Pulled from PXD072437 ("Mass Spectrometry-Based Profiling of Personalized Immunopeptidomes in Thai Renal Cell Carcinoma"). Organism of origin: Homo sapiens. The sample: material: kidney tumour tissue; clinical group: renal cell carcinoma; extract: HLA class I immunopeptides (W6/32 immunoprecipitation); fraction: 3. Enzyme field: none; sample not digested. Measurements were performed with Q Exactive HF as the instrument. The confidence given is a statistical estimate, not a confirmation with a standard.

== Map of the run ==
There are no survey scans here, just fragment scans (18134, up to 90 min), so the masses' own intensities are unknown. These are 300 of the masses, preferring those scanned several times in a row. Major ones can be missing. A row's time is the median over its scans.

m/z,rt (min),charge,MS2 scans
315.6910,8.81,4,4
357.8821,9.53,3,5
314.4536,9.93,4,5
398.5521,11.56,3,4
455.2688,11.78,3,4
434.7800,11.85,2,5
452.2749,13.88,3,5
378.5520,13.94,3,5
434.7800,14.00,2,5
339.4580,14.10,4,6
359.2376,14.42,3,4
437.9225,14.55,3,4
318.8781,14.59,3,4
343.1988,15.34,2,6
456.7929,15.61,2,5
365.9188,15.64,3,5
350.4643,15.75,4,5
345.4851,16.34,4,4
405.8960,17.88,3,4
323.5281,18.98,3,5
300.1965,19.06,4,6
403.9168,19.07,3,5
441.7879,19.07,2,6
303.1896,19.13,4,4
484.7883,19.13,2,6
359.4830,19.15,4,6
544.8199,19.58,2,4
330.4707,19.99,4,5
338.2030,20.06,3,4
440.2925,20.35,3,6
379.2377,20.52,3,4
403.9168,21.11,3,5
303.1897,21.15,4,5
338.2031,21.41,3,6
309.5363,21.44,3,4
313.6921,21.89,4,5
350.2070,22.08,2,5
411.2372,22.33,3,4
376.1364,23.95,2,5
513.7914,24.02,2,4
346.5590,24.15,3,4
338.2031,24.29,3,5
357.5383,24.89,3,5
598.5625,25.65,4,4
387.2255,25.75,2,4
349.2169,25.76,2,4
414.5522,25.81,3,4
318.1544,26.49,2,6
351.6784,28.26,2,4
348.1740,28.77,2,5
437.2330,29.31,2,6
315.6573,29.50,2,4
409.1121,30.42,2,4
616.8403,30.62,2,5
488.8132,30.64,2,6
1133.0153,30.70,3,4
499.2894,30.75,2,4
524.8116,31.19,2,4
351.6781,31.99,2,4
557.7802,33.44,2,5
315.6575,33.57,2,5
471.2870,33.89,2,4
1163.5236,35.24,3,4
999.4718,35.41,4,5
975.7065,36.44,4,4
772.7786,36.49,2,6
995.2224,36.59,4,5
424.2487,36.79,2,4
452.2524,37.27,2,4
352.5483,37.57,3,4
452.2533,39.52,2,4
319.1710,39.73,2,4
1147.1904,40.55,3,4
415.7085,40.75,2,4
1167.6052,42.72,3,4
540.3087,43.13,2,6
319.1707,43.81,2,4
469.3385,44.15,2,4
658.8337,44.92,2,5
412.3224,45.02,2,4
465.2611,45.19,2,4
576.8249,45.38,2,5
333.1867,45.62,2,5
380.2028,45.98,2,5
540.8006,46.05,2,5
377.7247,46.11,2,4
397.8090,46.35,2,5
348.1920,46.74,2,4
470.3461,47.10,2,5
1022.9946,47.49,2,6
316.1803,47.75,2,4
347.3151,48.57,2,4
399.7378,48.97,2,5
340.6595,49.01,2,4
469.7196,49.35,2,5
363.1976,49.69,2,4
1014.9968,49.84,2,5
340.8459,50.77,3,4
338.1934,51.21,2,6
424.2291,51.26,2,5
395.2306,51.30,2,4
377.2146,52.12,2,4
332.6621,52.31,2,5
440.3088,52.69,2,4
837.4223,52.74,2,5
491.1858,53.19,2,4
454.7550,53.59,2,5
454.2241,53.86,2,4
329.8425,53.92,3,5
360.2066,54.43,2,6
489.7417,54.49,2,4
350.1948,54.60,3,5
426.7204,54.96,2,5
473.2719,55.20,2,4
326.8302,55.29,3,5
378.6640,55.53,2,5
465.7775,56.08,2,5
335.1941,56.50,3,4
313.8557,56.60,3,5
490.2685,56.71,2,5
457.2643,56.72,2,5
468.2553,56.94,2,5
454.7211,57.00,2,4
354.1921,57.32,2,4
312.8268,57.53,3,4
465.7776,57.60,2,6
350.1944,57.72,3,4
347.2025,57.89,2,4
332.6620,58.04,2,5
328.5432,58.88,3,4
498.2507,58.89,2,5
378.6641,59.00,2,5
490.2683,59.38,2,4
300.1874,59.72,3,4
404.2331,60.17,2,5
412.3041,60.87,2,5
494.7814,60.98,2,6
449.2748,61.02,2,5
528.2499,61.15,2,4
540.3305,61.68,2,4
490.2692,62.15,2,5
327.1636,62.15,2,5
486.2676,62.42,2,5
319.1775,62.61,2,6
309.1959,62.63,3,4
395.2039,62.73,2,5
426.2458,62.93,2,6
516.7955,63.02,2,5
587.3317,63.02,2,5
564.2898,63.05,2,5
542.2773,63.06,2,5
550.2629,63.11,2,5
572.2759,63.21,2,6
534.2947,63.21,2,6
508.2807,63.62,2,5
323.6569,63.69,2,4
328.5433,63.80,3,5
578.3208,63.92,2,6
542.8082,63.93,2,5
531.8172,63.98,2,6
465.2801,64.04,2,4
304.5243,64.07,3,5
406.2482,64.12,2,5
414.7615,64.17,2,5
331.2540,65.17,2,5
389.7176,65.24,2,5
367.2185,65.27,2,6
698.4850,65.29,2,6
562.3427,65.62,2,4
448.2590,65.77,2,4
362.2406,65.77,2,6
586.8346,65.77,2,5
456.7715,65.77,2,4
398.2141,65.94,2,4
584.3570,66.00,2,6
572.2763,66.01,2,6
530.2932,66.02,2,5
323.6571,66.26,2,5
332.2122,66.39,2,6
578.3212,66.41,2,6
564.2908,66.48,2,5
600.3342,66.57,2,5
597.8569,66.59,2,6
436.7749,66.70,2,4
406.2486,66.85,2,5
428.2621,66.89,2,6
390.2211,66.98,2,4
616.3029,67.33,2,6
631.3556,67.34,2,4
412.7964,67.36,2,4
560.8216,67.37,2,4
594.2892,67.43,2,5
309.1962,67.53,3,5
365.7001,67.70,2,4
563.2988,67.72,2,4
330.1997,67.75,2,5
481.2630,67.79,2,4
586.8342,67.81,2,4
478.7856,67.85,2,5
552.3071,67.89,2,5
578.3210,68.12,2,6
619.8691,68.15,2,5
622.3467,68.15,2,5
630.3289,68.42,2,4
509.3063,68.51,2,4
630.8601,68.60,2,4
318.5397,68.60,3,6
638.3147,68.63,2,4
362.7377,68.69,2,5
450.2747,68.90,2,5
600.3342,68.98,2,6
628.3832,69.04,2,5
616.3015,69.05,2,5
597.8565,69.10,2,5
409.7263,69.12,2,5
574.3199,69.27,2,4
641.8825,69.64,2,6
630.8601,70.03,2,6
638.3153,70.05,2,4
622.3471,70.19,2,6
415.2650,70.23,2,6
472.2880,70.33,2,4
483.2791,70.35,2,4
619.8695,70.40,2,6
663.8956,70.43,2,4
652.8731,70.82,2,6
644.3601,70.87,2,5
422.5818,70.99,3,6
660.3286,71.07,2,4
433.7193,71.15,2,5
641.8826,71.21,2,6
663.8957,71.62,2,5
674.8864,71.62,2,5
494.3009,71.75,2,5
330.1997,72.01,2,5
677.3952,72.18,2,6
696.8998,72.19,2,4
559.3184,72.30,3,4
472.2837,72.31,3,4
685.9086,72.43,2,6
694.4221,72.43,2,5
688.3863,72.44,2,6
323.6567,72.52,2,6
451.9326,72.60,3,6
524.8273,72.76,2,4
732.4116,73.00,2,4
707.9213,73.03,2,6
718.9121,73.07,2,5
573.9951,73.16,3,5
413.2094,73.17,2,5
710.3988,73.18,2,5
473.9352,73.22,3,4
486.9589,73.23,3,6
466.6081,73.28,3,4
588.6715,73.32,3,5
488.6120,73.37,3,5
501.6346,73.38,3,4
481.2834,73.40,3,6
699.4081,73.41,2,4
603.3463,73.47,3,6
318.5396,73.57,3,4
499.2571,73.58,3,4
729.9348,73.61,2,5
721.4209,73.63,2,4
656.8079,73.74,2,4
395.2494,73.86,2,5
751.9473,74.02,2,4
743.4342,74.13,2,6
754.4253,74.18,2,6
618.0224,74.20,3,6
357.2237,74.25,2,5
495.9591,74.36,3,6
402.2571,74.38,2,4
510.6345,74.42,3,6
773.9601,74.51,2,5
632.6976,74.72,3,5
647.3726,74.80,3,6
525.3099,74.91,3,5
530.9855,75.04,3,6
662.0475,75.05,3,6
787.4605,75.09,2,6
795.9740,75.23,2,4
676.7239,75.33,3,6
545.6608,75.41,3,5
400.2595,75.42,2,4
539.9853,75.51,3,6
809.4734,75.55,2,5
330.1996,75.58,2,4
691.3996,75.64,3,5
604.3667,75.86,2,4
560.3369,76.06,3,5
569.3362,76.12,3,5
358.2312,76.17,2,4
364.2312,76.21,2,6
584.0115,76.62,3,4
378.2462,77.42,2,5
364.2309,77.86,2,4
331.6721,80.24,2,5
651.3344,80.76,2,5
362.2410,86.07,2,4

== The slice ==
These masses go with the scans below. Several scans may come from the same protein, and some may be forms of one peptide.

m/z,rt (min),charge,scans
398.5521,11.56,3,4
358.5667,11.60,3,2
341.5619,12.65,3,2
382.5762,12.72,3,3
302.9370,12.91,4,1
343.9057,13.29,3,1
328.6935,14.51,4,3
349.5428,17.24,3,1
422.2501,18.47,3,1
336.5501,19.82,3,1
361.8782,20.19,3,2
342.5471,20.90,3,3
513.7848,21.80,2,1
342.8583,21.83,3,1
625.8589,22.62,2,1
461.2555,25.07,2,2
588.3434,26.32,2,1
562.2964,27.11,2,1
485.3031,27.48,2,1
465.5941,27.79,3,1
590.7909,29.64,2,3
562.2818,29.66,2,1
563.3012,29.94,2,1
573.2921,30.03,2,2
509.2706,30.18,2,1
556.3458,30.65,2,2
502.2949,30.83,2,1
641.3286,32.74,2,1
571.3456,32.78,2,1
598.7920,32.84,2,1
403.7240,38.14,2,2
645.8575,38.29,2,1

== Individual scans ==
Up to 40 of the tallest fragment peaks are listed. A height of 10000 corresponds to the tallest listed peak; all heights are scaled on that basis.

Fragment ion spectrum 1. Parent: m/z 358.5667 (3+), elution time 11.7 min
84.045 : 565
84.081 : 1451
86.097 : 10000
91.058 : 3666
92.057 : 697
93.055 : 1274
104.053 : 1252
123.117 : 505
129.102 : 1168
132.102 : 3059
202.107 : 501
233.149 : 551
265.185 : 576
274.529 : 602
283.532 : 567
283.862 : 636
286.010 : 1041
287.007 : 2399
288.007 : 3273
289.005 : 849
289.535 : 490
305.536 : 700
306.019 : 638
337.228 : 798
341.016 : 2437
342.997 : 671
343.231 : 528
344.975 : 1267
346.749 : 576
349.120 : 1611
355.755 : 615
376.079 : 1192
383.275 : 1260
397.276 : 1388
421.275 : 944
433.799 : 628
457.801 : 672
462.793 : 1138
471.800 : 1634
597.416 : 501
Top hit: ARLKKLMTI
Estimated confidence: 95%
Not ruled out: n/a
Assigned peaks: 84.08 imm. K-NH3; 86.10 imm. L/I; 104.05 imm. M; 132.10 y1; 233.15 y2; 346.75 b6-H2O^2+; 355.76 b6^2+; 421.28 b7^2+; 462.79 b8-H2O^2+; 471.80 b8^2+; 597.42 b5

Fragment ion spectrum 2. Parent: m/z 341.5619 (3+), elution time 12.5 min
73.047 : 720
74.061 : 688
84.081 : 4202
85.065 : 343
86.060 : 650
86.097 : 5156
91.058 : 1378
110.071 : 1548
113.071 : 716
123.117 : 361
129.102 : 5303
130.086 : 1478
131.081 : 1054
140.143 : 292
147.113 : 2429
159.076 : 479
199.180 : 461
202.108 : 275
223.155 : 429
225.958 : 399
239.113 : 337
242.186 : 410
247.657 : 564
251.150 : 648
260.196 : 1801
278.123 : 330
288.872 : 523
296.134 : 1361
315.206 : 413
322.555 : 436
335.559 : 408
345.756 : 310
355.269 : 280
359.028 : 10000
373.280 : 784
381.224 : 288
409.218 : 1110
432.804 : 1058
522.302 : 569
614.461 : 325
Top hit: GTHLLKILK
Estimated confidence: 99%
Not ruled out: n/a
Assigned peaks: 74.06 y1^2+; 84.08 imm. K-NH3; 86.10 imm. L/I; 110.07 imm. H; 129.10 y1-H2O; 130.09 y1-NH3; 131.08 a2; 147.11 y1; 159.08 b2; 223.16 HL-CO internal; 239.11 TH internal; 242.19 y2-H2O; 251.15 HL internal; 260.20 y2; 278.12 b3-H2O; 288.87 y7^3+; 296.13 b3; 322.56 y8^3+; 335.56 parent-H2O^3+; 355.27 y3-H2O; 373.28 y3; 381.22 a4; 409.22 b4; 432.80 y7^2+; 522.30 b5; 614.46 y5

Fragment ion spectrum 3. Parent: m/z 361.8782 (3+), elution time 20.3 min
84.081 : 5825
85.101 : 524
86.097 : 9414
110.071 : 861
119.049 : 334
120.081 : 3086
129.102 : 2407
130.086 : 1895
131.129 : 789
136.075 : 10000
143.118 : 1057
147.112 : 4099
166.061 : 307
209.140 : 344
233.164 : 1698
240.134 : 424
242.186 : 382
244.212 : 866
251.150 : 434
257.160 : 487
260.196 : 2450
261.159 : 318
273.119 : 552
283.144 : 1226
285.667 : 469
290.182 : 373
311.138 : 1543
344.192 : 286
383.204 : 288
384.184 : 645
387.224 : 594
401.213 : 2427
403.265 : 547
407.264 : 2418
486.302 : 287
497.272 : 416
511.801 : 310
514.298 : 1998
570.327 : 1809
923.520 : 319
Top hit: KQSGLYFIK
Estimated confidence: 99%
Not ruled out: n/a
Assigned peaks: 84.08 imm. K-NH3; 86.10 imm. L/I; 120.08 b2-H2O^2+; 129.10 y1-H2O; 130.09 y1-NH3; 136.08 imm. Y; 147.11 y1; 233.16 FI-CO internal; 240.13 b2-NH3; 242.19 y2-H2O; 257.16 b2; 260.20 y2; 261.16 FI internal; 273.12 QSG internal; 283.14 YF-CO internal; 285.67 y4^2+; 311.14 YF internal; 344.19 b3; 383.20 b4-H2O; 384.18 b4-NH3; 401.21 b4; 407.26 y3; 486.30 a5; 497.27 b5-NH3; 514.30 b5; 570.33 y4

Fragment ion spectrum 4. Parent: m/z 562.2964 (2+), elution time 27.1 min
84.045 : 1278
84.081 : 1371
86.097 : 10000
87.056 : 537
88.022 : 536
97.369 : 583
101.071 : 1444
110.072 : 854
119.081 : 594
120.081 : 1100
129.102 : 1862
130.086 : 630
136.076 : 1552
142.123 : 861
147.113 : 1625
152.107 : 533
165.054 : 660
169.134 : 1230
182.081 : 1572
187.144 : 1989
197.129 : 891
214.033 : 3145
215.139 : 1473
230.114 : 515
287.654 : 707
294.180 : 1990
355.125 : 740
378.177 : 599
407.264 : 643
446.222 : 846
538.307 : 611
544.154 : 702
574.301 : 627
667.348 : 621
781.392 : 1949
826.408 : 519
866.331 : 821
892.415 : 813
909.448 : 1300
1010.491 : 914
Top hit: LTQNEMIFK
Estimated confidence: 99%
Not ruled out: n/a
Assigned peaks: 84.05 imm. E-H2O; 84.08 imm. K-NH3; 86.10 imm. L/I; 87.06 imm. N; 101.07 imm. Q; 120.08 imm. F; 129.10 y1-H2O; 130.09 y1-NH3; 147.11 y1; 187.14 a2; 197.13 b2-H2O; 215.14 b2; 230.11 TQ internal; 294.18 y2; 407.26 y3; 446.22 y7-H2O^2+; 538.31 y4; 667.35 y5; 781.39 y6; 892.42 y7-NH3; 909.45 y7; 1010.49 y8

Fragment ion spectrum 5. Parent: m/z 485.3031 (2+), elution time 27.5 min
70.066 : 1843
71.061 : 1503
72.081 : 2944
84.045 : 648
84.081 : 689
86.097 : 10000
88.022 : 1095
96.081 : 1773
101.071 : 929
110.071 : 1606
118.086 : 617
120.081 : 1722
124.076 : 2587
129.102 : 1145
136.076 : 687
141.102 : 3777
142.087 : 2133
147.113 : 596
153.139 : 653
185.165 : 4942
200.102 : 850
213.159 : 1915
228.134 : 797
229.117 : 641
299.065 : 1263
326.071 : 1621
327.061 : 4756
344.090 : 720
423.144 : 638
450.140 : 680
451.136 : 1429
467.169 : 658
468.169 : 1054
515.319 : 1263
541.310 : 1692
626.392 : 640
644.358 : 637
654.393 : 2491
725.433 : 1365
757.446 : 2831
Top hit: IVIETGPLK
Estimated confidence: 98%
Not ruled out: n/a
Assigned peaks: 70.07 imm. P; 72.08 imm. V; 84.05 imm. E-H2O; 84.08 imm. K-NH3; 86.10 imm. L/I; 129.10 y1-H2O; 147.11 y1; 185.17 a2; 213.16 b2; 515.32 y5; 644.36 y6; 757.45 y7

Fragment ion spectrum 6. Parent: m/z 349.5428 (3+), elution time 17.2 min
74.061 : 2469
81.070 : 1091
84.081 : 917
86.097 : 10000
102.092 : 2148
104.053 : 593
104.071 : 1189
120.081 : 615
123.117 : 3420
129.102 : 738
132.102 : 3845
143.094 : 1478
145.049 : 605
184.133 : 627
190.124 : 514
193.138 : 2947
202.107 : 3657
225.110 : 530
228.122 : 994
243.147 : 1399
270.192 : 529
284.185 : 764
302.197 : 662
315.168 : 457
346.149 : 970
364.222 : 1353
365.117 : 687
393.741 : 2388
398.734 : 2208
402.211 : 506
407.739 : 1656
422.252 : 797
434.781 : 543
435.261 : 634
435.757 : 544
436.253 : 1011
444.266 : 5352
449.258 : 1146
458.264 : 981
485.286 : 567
Top hit: RRILMGSTL
Estimated confidence: 95%
Not ruled out: n/a
Assigned peaks: 74.06 imm. T; 86.10 imm. L/I; 104.05 imm. M; 132.10 y1; 270.19 b4^2+; 364.22 b6^2+; 398.73 b7-H2O^2+; 407.74 b7^2+; 449.26 b8-H2O^2+; 458.26 b8^2+

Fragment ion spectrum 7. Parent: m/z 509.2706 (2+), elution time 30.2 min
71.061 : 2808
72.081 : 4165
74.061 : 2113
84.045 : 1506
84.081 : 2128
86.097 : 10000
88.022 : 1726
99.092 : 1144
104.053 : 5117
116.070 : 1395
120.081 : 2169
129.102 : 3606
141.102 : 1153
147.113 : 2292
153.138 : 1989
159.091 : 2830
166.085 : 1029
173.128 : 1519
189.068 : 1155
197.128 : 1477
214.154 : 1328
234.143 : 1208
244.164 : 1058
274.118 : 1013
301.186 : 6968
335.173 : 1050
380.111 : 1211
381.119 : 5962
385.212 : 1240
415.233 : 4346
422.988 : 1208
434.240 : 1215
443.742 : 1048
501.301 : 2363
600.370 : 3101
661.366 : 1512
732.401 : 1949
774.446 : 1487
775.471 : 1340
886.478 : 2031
Top hit: GSSWVSLPGK
Estimated confidence: 90%
Not ruled out: n/a
Assigned peaks: 72.08 imm. V; 84.08 imm. K-NH3; 86.10 imm. L/I; 129.10 y1-H2O; 147.11 y1; 159.09 imm. W; 301.19 y3; 385.21 y7-NH3^2+; 501.30 y5; 600.37 y6

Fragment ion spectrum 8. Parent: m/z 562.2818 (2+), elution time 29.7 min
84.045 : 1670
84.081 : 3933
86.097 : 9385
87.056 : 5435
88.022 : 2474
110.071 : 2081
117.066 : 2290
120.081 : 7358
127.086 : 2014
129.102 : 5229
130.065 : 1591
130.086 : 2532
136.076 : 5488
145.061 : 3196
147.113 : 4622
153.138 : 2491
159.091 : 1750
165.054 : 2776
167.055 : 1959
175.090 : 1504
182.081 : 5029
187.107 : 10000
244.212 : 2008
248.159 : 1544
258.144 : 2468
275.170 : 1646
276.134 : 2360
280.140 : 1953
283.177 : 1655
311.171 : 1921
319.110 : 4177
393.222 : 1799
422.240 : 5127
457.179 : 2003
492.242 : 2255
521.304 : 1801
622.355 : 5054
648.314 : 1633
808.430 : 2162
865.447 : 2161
Top hit: SGNGWTVFQK
Estimated confidence: 99%
Not ruled out: n/a
Assigned peaks: 84.05 imm. Q-NH3; 84.08 imm. K-NH3; 87.06 imm. N; 117.07 a2; 120.08 imm. F; 129.10 y1-H2O; 130.09 y1-NH3; 145.06 b2; 147.11 y1; 159.09 imm. W; 258.14 y2-NH3; 275.17 y2; 422.24 y3; 521.30 y4; 622.36 y5; 808.43 y6; 865.45 y7

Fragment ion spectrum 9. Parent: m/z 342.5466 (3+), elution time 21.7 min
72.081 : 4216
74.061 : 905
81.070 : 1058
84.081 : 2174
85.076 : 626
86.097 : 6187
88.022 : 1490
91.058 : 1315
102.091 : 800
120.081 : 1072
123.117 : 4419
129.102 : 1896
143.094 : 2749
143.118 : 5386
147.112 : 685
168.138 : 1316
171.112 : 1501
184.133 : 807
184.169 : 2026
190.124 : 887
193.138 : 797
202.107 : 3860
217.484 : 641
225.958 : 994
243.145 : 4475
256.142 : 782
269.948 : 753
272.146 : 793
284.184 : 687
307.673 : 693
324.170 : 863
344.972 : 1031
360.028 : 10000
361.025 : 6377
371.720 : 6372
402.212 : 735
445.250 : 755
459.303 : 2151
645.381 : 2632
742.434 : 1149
Top hit: AVIPWGVRK
Estimated confidence: 99%
Not ruled out: n/a
Assigned peaks: 72.08 imm. V; 74.06 y1^2+; 84.08 imm. K-NH3; 86.10 imm. L/I; 129.10 y1-H2O; 143.12 a2; 147.11 y1; 171.11 b2; 371.72 y6^2+; 459.30 y4; 645.38 y5; 742.43 y6

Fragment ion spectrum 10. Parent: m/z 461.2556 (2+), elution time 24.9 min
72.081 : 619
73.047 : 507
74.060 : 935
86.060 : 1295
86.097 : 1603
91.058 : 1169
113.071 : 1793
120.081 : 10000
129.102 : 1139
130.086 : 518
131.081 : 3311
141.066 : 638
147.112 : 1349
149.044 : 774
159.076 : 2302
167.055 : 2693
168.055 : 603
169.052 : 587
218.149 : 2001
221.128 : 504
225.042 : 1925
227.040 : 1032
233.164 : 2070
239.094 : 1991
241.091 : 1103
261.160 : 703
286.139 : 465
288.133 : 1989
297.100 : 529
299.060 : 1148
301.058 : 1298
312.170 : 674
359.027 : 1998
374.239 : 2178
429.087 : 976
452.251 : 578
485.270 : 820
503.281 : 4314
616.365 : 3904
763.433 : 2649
Top hit: GTFLEGVAK
Estimated confidence: 99%
Not ruled out: n/a
Assigned peaks: 72.08 imm. V; 74.06 imm. T; 86.10 imm. L/I; 120.08 imm. F; 129.10 y1-H2O; 130.09 y1-NH3; 131.08 a2; 141.07 b2-H2O; 147.11 y1; 159.08 b2; 218.15 y2; 233.16 FL-CO internal; 261.16 FL internal; 286.14 EGV internal; 288.13 b3-H2O; 374.24 y4; 452.25 parent-H2O^2+; 485.27 y5-H2O; 503.28 y5; 616.37 y6; 763.43 y7

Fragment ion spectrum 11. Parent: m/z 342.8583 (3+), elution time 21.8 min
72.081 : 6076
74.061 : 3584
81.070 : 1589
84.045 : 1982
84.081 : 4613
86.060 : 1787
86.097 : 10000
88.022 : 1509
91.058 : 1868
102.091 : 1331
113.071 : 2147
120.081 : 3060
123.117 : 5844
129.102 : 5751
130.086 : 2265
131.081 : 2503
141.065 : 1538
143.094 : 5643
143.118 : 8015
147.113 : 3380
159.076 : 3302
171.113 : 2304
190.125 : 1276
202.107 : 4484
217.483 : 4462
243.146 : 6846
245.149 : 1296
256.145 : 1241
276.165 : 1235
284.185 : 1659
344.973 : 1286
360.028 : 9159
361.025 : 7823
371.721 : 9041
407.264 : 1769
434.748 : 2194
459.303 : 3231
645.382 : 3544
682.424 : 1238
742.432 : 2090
Top hit: GTGEFKFLK
Estimated confidence: 95%
Not ruled out: n/a
Assigned peaks: 74.06 y1^2+; 84.05 imm. E-H2O; 84.08 imm. K-NH3; 86.10 imm. L/I; 120.08 imm. F; 129.10 y1-H2O; 130.09 y1-NH3; 131.08 a2; 141.07 b2-H2O; 147.11 y1; 159.08 b2; 407.26 y3; 434.75 y7^2+; 682.42 y5

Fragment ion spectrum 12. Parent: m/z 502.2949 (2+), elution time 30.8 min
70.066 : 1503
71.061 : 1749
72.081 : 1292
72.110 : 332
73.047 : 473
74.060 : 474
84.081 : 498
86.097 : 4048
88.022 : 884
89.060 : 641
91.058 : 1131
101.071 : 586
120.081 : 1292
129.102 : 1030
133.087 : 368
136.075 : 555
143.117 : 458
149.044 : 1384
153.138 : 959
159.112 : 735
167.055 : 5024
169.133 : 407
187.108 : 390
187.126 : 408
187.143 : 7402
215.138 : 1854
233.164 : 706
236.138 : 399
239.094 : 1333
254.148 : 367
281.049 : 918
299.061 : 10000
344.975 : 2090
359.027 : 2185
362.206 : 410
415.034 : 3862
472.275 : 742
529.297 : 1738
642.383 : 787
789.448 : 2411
Top hit: TIFIGPVEK
Estimated confidence: 98%
Not ruled out: n/a
Assigned peaks: 70.07 imm. P; 72.08 imm. V; 74.06 a1; 84.08 imm. K-NH3; 86.10 imm. L/I; 120.08 imm. F; 129.10 y1-H2O; 187.14 a2; 215.14 b2; 254.15 GPV internal; 362.21 b3; 472.28 y4; 529.30 y5; 642.38 y6; 789.45 y7

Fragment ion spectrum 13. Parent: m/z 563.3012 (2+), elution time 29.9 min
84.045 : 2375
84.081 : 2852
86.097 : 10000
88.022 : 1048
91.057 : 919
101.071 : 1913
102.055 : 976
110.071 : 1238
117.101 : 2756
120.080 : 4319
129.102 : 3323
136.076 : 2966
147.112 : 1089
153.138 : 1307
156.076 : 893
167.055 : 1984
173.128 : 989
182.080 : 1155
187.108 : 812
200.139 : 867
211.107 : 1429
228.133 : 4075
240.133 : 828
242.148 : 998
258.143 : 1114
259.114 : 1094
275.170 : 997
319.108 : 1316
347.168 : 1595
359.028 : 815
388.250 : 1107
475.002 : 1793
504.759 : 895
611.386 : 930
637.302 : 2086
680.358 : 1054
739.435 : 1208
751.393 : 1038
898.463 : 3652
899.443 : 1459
Top hit: VQFAEYIQK
Estimated confidence: 99%
Not ruled out: n/a
Assigned peaks: 84.05 imm. E-H2O; 84.08 imm. K-NH3; 86.10 imm. L/I; 101.07 imm. Q; 102.06 imm. E; 120.08 imm. F; 129.10 y1-H2O; 136.08 imm. Y; 147.11 y1; 200.14 a2; 211.11 b2-NH3; 228.13 b2; 242.15 IQ internal; 258.14 y2-NH3; 275.17 y2; 347.17 QFA internal; 388.25 y3; 504.76 y8-H2O^2+; 680.36 y5; 751.39 y6; 898.46 y7

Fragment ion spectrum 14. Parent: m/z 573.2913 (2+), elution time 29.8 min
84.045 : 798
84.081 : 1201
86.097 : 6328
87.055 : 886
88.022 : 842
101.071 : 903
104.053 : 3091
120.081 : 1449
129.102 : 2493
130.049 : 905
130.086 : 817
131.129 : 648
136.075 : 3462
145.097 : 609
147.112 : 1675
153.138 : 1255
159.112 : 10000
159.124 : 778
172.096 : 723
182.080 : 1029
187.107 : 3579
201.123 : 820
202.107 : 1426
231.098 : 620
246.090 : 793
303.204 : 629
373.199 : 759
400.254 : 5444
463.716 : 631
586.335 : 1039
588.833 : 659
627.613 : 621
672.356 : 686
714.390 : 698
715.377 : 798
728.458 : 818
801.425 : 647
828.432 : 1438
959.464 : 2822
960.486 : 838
Top hit: SVMNQWPGVK
Estimated confidence: 99%
Not ruled out: n/a
Assigned peaks: 84.05 imm. Q-NH3; 84.08 imm. K-NH3; 87.06 imm. N; 101.07 imm. Q; 104.05 imm. M; 129.10 y1-H2O; 130.09 y1-NH3; 147.11 y1; 159.11 a2; 187.11 b2; 246.09 MN internal; 303.20 y3; 400.25 y4; 586.34 y5; 714.39 y6; 828.43 y7; 959.46 y8

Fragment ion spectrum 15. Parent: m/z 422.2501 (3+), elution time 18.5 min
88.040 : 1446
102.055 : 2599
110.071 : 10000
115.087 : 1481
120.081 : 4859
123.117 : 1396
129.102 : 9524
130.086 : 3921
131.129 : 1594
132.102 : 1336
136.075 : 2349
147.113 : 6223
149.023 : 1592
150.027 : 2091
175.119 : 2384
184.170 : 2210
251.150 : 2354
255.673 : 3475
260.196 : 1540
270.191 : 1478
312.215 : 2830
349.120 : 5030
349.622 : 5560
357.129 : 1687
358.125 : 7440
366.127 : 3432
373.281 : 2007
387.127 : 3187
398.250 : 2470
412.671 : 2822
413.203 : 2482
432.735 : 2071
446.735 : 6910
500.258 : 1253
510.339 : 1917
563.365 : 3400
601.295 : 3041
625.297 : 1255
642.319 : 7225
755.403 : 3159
Top hit: RLQEDLHILK
Estimated confidence: 99%
Not ruled out: n/a
Assigned peaks: 88.04 imm. D; 102.06 imm. E; 110.07 imm. H; 129.10 y1-H2O; 130.09 y1-NH3; 147.11 y1; 251.15 LH internal; 255.67 y4^2+; 260.20 y2; 270.19 b2; 312.22 y5^2+; 373.28 y3; 398.25 b3; 446.74 b7^2+; 510.34 y4; 625.30 b5-NH3; 642.32 b5; 755.40 b6

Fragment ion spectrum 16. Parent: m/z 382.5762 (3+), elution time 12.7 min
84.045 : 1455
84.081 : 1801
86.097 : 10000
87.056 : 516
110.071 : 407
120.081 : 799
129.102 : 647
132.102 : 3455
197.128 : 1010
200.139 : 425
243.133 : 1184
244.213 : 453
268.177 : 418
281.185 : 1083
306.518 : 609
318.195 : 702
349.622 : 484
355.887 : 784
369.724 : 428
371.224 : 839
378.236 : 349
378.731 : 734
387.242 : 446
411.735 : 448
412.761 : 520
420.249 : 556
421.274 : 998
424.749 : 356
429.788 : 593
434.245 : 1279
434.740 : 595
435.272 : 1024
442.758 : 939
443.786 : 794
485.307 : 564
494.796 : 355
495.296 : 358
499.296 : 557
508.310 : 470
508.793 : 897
Top hit: KRVFKNLQL
Estimated confidence: 90%
Not ruled out: n/a
Assigned peaks: 84.05 imm. Q-NH3; 84.08 imm. K-NH3; 86.10 imm. L/I; 87.06 imm. N; 120.08 imm. F; 132.10 y1; 243.13 y2-NH3; 268.18 b2-NH3; 378.24 b6-H2O^2+; 378.73 b6-NH3^2+; 387.24 b6^2+; 435.27 b7-NH3^2+; 443.79 b7^2+; 499.30 b8-NH3^2+

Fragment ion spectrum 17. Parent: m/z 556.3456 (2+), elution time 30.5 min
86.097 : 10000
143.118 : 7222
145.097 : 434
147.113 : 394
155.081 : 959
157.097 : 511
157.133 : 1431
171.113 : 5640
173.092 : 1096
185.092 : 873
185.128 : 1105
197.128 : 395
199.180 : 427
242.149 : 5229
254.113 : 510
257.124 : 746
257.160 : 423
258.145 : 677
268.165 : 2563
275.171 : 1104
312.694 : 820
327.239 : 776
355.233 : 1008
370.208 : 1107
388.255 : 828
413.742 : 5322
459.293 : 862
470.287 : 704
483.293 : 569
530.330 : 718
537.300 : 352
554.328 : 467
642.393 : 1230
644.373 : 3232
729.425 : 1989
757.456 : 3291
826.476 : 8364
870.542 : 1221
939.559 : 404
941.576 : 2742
Top hit: AVALINAAIQK
Estimated confidence: 99%
Not ruled out: n/a
Assigned peaks: 86.10 imm. L/I; 143.12 a2; 147.11 y1; 157.13 AL-CO internal; 171.11 b2; 185.13 AL internal; 242.15 b3; 257.12 NAA internal; 257.16 y2-H2O; 258.15 y2-NH3; 275.17 y2; 327.24 a4; 355.23 b4; 370.21 INAA internal; 388.26 y3; 459.29 y4; 530.33 y5; 644.37 y6; 757.46 y7; 870.54 y8; 941.58 y9

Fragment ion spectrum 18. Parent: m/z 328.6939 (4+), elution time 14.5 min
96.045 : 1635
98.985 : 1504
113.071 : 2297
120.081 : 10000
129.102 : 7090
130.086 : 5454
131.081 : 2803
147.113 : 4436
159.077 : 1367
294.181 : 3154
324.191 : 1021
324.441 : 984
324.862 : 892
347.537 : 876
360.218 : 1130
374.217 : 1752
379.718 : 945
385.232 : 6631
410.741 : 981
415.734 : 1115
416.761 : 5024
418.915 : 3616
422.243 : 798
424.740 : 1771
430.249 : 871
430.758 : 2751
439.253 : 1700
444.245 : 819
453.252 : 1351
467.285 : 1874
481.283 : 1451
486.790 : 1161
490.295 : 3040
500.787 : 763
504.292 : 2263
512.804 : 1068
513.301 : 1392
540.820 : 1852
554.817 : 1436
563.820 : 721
Top hit: GTIRSRSFIFK
Estimated confidence: 99%
Not ruled out: n/a
Assigned peaks: 120.08 imm. F; 129.10 y1-H2O; 130.09 y1-NH3; 131.08 a2; 147.11 y1; 159.08 b2; 294.18 y2; 324.19 parent-H2O^4+; 324.44 parent-NH3^4+; 347.54 y8^3+; 379.72 b7^2+; 385.23 y9^3+; 418.92 y10^3+; 444.25 b8-H2O^2+; 453.25 b8^2+; 500.79 b9-H2O^2+; 504.29 RSFI internal

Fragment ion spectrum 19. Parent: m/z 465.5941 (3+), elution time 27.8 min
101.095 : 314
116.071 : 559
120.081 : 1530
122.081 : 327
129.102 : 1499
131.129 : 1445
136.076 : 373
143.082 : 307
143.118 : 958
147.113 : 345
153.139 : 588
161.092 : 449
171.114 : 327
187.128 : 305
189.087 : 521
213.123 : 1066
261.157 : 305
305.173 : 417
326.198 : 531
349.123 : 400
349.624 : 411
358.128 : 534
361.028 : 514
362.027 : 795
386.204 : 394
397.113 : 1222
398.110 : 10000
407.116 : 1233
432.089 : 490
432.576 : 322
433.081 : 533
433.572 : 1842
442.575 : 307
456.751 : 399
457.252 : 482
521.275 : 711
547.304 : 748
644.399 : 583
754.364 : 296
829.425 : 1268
Top hit: STLPSKIFPYNK
Estimated confidence: 90%
Not ruled out: n/a
Assigned peaks: 120.08 imm. F; 129.10 y1-H2O; 136.08 imm. Y; 147.11 y1; 161.09 a2; 189.09 b2; 261.16 y2; 521.28 y4; 547.30 y9^2+

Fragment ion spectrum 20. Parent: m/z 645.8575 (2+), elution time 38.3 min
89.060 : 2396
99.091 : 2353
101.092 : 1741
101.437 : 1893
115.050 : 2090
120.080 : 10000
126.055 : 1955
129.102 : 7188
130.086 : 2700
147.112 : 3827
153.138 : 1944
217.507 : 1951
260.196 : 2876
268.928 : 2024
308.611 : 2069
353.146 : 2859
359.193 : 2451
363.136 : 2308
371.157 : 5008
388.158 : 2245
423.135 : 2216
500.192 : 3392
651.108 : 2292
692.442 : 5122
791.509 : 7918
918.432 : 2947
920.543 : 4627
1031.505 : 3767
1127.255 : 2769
Top hit: (pyro)-QTSAEVYRILK
Estimated confidence: 99%
Not ruled out: n/a
Assigned peaks: 129.10 y1-H2O; 130.09 y1-NH3; 147.11 y1; 260.20 y2; 353.15 b4-H2O; 371.16 b4; 500.19 b5; 692.44 y5; 791.51 y6; 918.43 b8; 920.54 y7; 1031.51 b9

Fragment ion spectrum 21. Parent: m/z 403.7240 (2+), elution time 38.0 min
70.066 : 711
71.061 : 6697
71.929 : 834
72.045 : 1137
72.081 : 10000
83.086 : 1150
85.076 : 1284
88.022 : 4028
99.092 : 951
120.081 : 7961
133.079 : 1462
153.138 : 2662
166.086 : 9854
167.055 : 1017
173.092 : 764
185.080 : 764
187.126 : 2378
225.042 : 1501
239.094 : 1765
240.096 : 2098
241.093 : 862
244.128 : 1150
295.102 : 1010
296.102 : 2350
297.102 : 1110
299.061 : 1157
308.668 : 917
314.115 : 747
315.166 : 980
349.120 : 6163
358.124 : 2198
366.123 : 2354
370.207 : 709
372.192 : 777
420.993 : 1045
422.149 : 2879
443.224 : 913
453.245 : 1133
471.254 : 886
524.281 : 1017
Top hit: TAAAVGAVF
Estimated confidence: 95%
Not ruled out: n/a
Assigned peaks: 72.08 imm. V; 120.08 imm. F; 166.09 y1; 173.09 b2; 244.13 b3; 315.17 b4; 453.25 b6-H2O; 471.25 b6; 524.28 b7-H2O

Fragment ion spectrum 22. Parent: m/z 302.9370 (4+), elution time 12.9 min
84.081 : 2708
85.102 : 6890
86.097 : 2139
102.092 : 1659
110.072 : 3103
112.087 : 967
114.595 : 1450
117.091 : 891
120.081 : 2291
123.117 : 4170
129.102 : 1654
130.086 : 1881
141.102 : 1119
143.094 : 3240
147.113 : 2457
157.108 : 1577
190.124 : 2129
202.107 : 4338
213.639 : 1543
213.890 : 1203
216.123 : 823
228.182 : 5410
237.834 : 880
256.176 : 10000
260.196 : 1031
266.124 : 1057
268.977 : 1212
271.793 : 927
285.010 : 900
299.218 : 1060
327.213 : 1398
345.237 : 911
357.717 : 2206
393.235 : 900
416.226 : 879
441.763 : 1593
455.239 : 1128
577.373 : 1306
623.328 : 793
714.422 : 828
Top hit: RVAPAHGLFLK
Estimated confidence: 99%
Not ruled out: n/a
Assigned peaks: 84.08 imm. K-NH3; 86.10 imm. L/I; 110.07 imm. H; 112.09 imm. R-NH3; 120.08 b2-NH3^2+; 129.10 y1-H2O; 130.09 y1-NH3; 147.11 y1; 228.18 a2; 256.18 b2; 260.20 y2; 266.12 AHG internal; 299.22 a3; 327.21 b3; 357.72 y6^2+; 393.24 y7^2+; 441.76 y8^2+; 455.24 HGLF internal; 577.37 y5; 623.33 PAHGLF internal; 714.42 y6

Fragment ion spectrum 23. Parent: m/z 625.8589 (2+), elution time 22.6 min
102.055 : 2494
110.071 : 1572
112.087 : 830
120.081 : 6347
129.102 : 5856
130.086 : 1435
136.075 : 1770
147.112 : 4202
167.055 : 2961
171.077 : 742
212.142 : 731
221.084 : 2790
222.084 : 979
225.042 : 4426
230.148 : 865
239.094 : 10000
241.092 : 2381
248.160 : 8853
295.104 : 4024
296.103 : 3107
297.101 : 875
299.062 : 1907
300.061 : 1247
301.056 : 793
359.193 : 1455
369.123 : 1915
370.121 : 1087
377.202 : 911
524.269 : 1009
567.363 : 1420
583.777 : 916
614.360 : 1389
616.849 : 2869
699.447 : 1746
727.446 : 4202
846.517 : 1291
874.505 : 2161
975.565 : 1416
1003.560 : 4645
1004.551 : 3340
Top hit: RVLTSGIFETK
Estimated confidence: 99%
Not ruled out: n/a
Assigned peaks: 102.06 imm. E; 112.09 imm. R-NH3; 120.08 imm. F; 129.10 y1-H2O; 130.09 y1-NH3; 147.11 y1; 230.15 y2-H2O; 248.16 y2; 359.19 y3-H2O; 377.20 y3; 524.27 y4; 614.36 b6; 616.85 parent-H2O^2+; 699.45 a7; 727.45 b7; 846.52 a8; 874.51 b8; 975.57 a9; 1003.56 b9

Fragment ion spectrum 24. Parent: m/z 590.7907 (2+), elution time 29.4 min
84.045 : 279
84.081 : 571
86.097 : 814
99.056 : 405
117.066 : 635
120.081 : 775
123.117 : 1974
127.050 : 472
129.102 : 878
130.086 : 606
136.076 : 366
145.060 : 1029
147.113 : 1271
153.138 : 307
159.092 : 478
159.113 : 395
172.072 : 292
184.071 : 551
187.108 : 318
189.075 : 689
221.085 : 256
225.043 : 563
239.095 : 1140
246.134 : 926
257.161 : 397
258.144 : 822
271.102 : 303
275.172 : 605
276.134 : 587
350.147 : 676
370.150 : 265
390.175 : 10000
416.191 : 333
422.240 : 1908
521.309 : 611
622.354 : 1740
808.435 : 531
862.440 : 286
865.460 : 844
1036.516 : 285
Relative to scan 8, this peptide measures about 57.02 Da heavier. Shared peaks include that scan's y1, y2, y3, y4, y5, y6 and y7.
Top hit: GSGNGWTVFQK
Estimated confidence: 99%
Not ruled out: n/a
Assigned peaks: 84.05 imm. Q-NH3; 84.08 imm. K-NH3; 117.07 a2; 120.08 imm. F; 127.05 b2-H2O; 129.10 y1-H2O; 130.09 y1-NH3; 145.06 b2; 147.11 y1; 159.09 imm. W; 184.07 b3-H2O; 257.16 y2-H2O; 258.14 y2-NH3; 275.17 y2; 422.24 y3; 521.31 y4; 622.35 y5; 808.44 y6; 865.46 y7; 1036.52 y9

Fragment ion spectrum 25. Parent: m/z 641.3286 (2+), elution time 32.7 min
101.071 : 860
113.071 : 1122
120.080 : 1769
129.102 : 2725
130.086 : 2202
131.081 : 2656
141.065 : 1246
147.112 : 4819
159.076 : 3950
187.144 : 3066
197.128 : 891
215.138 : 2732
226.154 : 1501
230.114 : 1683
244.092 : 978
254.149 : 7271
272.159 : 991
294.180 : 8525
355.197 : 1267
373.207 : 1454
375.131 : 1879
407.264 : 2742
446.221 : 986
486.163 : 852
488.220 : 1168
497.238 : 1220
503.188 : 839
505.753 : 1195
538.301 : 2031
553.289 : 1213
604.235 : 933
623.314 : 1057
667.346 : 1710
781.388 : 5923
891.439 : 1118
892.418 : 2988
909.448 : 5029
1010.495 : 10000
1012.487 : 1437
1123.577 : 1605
Relative to scan 4, this peptide measures about 158.06 Da heavier. Recurring here: scan 4's y1, y2, y3, y4, y5, y6, y7 and y8. Shifted by that mass: scan 4's b2 to 373.21 (b4 here).
Top hit: GTLTQNEMIFK
Estimated confidence: 99%
Not ruled out: n/a
Assigned peaks: 101.07 imm. Q; 120.08 imm. F; 129.10 y1-H2O; 130.09 y1-NH3; 131.08 a2; 141.07 b2-H2O; 147.11 y1; 159.08 b2; 187.14 TL-CO internal; 197.13 TL-H2O internal; 215.14 TL internal; 230.11 TQ internal; 244.09 NE internal; 254.15 b3-H2O; 272.16 b3; 294.18 y2; 355.20 b4-H2O; 373.21 b4; 375.13 NEM internal; 407.26 y3; 446.22 y7-H2O^2+; 497.24 y8-NH3^2+; 503.19 QNEM internal; 505.75 y8^2+; 538.30 y4; 553.29 y9-H2O^2+; 667.35 y5; 781.39 y6; 891.44 y7-H2O; 892.42 y7-NH3; 909.45 y7; 1010.50 y8; 1123.58 y9

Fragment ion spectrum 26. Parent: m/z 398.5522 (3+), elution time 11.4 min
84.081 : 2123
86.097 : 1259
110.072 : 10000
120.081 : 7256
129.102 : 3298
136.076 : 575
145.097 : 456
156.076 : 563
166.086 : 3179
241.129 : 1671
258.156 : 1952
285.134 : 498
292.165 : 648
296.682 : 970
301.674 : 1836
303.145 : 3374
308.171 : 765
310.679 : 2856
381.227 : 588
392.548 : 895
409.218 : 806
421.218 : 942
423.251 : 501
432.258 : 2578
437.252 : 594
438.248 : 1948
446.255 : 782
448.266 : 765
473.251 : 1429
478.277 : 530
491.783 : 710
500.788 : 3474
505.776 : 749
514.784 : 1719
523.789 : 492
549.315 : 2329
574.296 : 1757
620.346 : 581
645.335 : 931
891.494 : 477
Top hit: TRYKATGLHF
Estimated confidence: 99%
Not ruled out: n/a
Assigned peaks: 84.08 imm. K-NH3; 86.10 imm. L/I; 110.07 imm. H; 120.08 imm. F; 136.08 imm. Y; 166.09 y1; 241.13 b2-NH3; 258.16 b2; 285.13 y2-H2O; 292.17 YK internal; 301.67 b5-H2O^2+; 303.15 y2; 308.17 GLH internal; 310.68 b5^2+; 392.55 parent-H2O^3+; 409.22 TGLH internal; 421.22 b3; 437.25 b8-H2O^2+; 446.26 b8^2+; 448.27 RYK internal; 473.25 y4; 505.78 b9-H2O^2+; 514.78 b9^2+; 549.32 b4; 574.30 y5; 620.35 b5; 645.34 y6; 891.49 b8

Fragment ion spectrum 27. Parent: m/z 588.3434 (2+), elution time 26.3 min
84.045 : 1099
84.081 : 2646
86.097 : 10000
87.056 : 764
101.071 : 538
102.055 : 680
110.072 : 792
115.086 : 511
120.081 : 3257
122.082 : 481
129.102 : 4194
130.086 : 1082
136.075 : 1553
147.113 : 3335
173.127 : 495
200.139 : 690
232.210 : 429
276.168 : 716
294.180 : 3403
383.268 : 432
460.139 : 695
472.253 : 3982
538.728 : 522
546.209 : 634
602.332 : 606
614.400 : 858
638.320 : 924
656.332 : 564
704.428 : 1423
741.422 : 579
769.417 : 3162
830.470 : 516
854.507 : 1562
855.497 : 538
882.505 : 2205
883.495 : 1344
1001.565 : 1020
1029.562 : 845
Top hit: RVTDPSLIFK
Estimated confidence: 99%
Not ruled out: n/a
Assigned peaks: 84.08 imm. K-NH3; 86.10 imm. L/I; 120.08 imm. F; 129.10 y1-H2O; 130.09 y1-NH3; 147.11 y1; 276.17 y2-H2O; 294.18 y2; 472.25 b4; 638.32 b6-H2O; 656.33 b6; 704.43 y6; 741.42 a7; 769.42 b7; 854.51 a8; 882.51 b8; 1001.57 y9-H2O; 1029.56 b9

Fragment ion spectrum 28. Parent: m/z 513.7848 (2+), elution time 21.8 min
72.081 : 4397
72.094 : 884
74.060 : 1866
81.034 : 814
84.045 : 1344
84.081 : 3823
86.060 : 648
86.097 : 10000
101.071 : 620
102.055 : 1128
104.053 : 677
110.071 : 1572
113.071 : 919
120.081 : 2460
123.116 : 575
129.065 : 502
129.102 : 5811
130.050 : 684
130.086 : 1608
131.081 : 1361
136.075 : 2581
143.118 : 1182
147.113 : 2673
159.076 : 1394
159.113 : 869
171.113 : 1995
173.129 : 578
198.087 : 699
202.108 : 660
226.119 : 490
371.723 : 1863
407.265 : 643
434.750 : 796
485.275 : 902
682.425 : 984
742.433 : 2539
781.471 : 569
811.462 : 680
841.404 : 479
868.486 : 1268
Same neutral mass as scan 11, in a different charge state and at about the same time. Recurring here: that scan's b2, y1, y3, y5 and y7^2+.
Top hit: GTGEFKFLK
Estimated confidence: 99%
Not ruled out: n/a
Assigned peaks: 74.06 imm. T; 84.05 imm. E-H2O; 84.08 imm. K-NH3; 86.10 imm. L/I; 102.06 imm. E; 120.08 imm. F; 129.10 y1-H2O; 130.09 y1-NH3; 131.08 a2; 147.11 y1; 159.08 b2; 198.09 b3-H2O; 407.27 y3; 434.75 y7^2+; 485.28 y8^2+; 682.43 y5; 811.46 y6; 868.49 y7

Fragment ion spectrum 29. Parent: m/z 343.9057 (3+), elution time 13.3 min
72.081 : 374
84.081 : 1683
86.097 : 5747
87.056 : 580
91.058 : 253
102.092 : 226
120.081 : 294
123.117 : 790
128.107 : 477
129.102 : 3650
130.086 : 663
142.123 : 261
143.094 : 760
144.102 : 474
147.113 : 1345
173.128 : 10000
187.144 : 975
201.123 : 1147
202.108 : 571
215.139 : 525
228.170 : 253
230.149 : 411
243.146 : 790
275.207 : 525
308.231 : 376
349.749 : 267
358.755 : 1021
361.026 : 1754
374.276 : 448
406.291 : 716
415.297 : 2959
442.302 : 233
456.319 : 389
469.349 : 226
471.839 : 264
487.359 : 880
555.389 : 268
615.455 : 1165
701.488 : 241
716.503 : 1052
Top hit: SILTKLVKK
Estimated confidence: 99%
Not ruled out: n/a
Assigned peaks: 72.08 imm. V; 84.08 imm. K-NH3; 86.10 imm. L/I; 129.10 y1-H2O; 130.09 y1-NH3; 147.11 y1; 173.13 a2; 187.14 LT-CO internal; 201.12 b2; 215.14 LT internal; 228.17 VK internal; 230.15 TK internal; 275.21 y2; 308.23 y5^2+; 349.75 y6-H2O^2+; 358.76 y6^2+; 374.28 y3; 406.29 y7-H2O^2+; 415.30 y7^2+; 442.30 b8^2+; 456.32 ILTK internal; 469.35 y4-H2O; 471.84 y8^2+; 487.36 y4; 615.46 y5; 716.50 y6

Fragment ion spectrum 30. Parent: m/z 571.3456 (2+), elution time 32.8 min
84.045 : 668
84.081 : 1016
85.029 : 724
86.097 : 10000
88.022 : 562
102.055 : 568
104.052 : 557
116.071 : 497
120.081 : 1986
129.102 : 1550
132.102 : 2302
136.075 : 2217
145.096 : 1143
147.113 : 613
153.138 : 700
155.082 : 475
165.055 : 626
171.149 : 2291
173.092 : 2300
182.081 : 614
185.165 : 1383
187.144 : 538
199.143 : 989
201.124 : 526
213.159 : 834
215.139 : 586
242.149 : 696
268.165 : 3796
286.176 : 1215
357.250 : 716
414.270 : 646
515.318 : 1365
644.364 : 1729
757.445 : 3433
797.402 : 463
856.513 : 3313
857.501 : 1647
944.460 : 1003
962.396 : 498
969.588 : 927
Compared with scan 5, the neutral mass is about 172.09 Da heavier. The peaks in common include scan 5's y1, y5, y6 and y7.
Top hit: ATIVIETGPLK
Estimated confidence: 99%
Not ruled out: n/a
Assigned peaks: 84.05 imm. E-H2O; 84.08 imm. K-NH3; 86.10 imm. L/I; 102.06 imm. E; 129.10 y1-H2O; 145.10 a2; 147.11 y1; 155.08 b2-H2O; 173.09 b2; 185.17 IV-CO internal; 187.14 TI-CO internal; 213.16 IV internal; 215.14 TI internal; 268.17 b3-H2O; 286.18 b3; 357.25 y3; 414.27 y4; 515.32 y5; 644.36 y6; 757.45 y7; 856.51 y8; 969.59 y9

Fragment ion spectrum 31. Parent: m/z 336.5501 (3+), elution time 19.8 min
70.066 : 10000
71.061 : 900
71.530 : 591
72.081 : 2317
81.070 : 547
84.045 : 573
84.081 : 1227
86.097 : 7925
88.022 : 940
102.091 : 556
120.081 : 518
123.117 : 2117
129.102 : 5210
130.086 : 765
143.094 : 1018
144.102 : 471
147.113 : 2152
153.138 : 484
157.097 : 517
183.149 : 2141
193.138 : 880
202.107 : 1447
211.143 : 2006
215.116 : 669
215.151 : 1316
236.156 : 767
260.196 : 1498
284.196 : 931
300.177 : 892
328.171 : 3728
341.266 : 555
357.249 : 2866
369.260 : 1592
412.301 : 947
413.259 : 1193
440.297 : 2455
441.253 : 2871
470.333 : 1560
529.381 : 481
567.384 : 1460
Top hit: QRVGIIPPK
Estimated confidence: 70%
Not ruled out: n/a
Assigned peaks: 70.07 imm. P; 72.08 imm. V; 84.05 imm. Q-NH3; 84.08 imm. K-NH3; 86.10 imm. L/I; 129.10 y1-H2O; 130.09 y1-NH3; 147.11 y1; 157.10 VG internal; 183.15 IP-CO internal; 211.14 IP internal; 284.20 y5^2+; 413.26 a4; 440.30 y8^2+; 441.25 b4; 567.38 y5

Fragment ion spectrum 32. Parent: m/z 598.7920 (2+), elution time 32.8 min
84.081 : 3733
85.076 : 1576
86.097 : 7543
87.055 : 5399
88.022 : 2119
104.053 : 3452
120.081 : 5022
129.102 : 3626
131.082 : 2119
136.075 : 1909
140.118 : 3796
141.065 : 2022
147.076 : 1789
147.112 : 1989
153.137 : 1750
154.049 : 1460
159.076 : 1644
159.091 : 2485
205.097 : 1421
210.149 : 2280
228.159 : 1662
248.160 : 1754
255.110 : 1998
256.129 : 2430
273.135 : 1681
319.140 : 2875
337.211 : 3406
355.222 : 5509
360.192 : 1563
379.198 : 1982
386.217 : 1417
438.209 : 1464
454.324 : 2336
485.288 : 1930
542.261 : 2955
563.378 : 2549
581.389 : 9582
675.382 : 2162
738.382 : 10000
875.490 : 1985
Top hit: GTNWPVYMTK
Estimated confidence: 99%
Not ruled out: n/a
Assigned peaks: 84.08 imm. K-NH3; 87.06 imm. N; 104.05 imm. M; 129.10 y1-H2O; 131.08 a2; 136.08 imm. Y; 141.07 b2-H2O; 147.11 y1; 159.08 b2; 159.09 imm. W; 248.16 y2; 255.11 b3-H2O; 360.19 PVY internal; 379.20 y3; 542.26 y4; 738.38 y6

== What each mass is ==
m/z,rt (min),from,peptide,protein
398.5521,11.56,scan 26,TRYKATGLHF,IQGAP1
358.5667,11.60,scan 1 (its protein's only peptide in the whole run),ARLKKLMTI,SRP54 (rests on one peptide)
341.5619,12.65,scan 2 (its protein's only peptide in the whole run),GTHLLKILK,SUPT6H (rests on one peptide)
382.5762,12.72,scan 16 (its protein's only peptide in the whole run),KRVFKNLQL,TOP1 (rests on one peptide)
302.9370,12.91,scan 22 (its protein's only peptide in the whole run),RVAPAHGLFLK,PUSL1 (rests on one peptide)
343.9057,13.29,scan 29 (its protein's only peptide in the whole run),SILTKLVKK,USP24 (rests on one peptide)
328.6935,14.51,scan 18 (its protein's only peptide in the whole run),GTIRSRSFIFK,DAPP1 (rests on one peptide)
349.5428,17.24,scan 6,RRILMGSTL,PRKAR1B (or a close relative)
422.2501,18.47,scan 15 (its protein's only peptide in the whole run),RLQEDLHILK,ZNFX1 (rests on one peptide)
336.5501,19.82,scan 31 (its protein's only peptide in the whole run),QRVGIIPPK (uncertain),"PSMC6, if the peptide is right (rests on one peptide)"
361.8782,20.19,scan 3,KQSGLYFIK,FGG
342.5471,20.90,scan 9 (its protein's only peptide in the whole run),AVIPWGVRK,KLB (rests on one peptide)
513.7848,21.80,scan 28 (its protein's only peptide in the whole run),GTGEFKFLK,PCDHB4 (rests on one peptide)
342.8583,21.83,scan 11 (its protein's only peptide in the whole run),GTGEFKFLK,PCDHB4 (rests on one peptide)
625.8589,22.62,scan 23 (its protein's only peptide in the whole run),RVLTSGIFETK,GNAS (rests on one peptide)
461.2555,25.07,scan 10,GTFLEGVAK,NDUFA11
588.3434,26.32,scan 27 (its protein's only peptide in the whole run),RVTDPSLIFK,OSGIN2 (rests on one peptide)
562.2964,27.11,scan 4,LTQNEMIFK,ATP9A (or a close relative)
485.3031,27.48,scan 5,IVIETGPLK,KIN
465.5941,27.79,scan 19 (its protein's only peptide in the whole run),STLPSKIFPYNK,ZNF682 (rests on one peptide)
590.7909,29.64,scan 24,GSGNGWTVFQK,FGG
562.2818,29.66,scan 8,SGNGWTVFQK,FGG
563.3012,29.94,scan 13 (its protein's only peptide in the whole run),VQFAEYIQK,PSMB2 (rests on one peptide)
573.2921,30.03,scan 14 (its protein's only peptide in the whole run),SVMNQWPGVK,IHH (or a close relative) (rests on one peptide)
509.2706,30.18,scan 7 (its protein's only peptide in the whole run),GSSWVSLPGK,ALPK1 (rests on one peptide)
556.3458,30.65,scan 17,AVALINAAIQK,IQGAP1
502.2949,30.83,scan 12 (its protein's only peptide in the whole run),TIFIGPVEK,SENP6 (rests on one peptide)
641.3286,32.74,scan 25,GTLTQNEMIFK,ATP9A (or a close relative)
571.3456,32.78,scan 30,ATIVIETGPLK,KIN
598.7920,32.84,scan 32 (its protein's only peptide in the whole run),GTNWPVYMTK,CDA (rests on one peptide)
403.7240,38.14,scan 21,TAAAVGAVF,NDUFA11
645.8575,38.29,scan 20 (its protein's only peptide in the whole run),(pyro)-QTSAEVYRILK,GPD1L (rests on one peptide)

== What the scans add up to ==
- Scans 3, 8 and 24: 3 peptides of Fibrinogen gamma chain (FGG, P02679). These scans cover residues 188-196 and 212-222 of its 453 residues.
- Scans 4 and 25: 2 peptides of Probable phospholipid-transporting ATPase IIA (ATP9A, O75110). These scans cover residues 394-404 of its 1047 residues. Each could also come from a close relative.
- Scans 5 and 30: 2 peptides of DNA/RNA-binding protein KIN17 (KIN, O60870). These scans cover residues 367-377 of its 393 residues.
- Scans 10 and 21: 2 peptides of NADH dehydrogenase [ubiquinone] 1 alpha subcomplex subunit 11 (NDUFA11, Q86Y39). These scans cover residues 47-55 and 62-70 of its 141 residues.
- Scans 17 and 26: 2 peptides of Ras GTPase-activating-like protein IQGAP1 (IQGAP1, P46940). These scans cover residues 101-110 and 391-401 of its 1657 residues.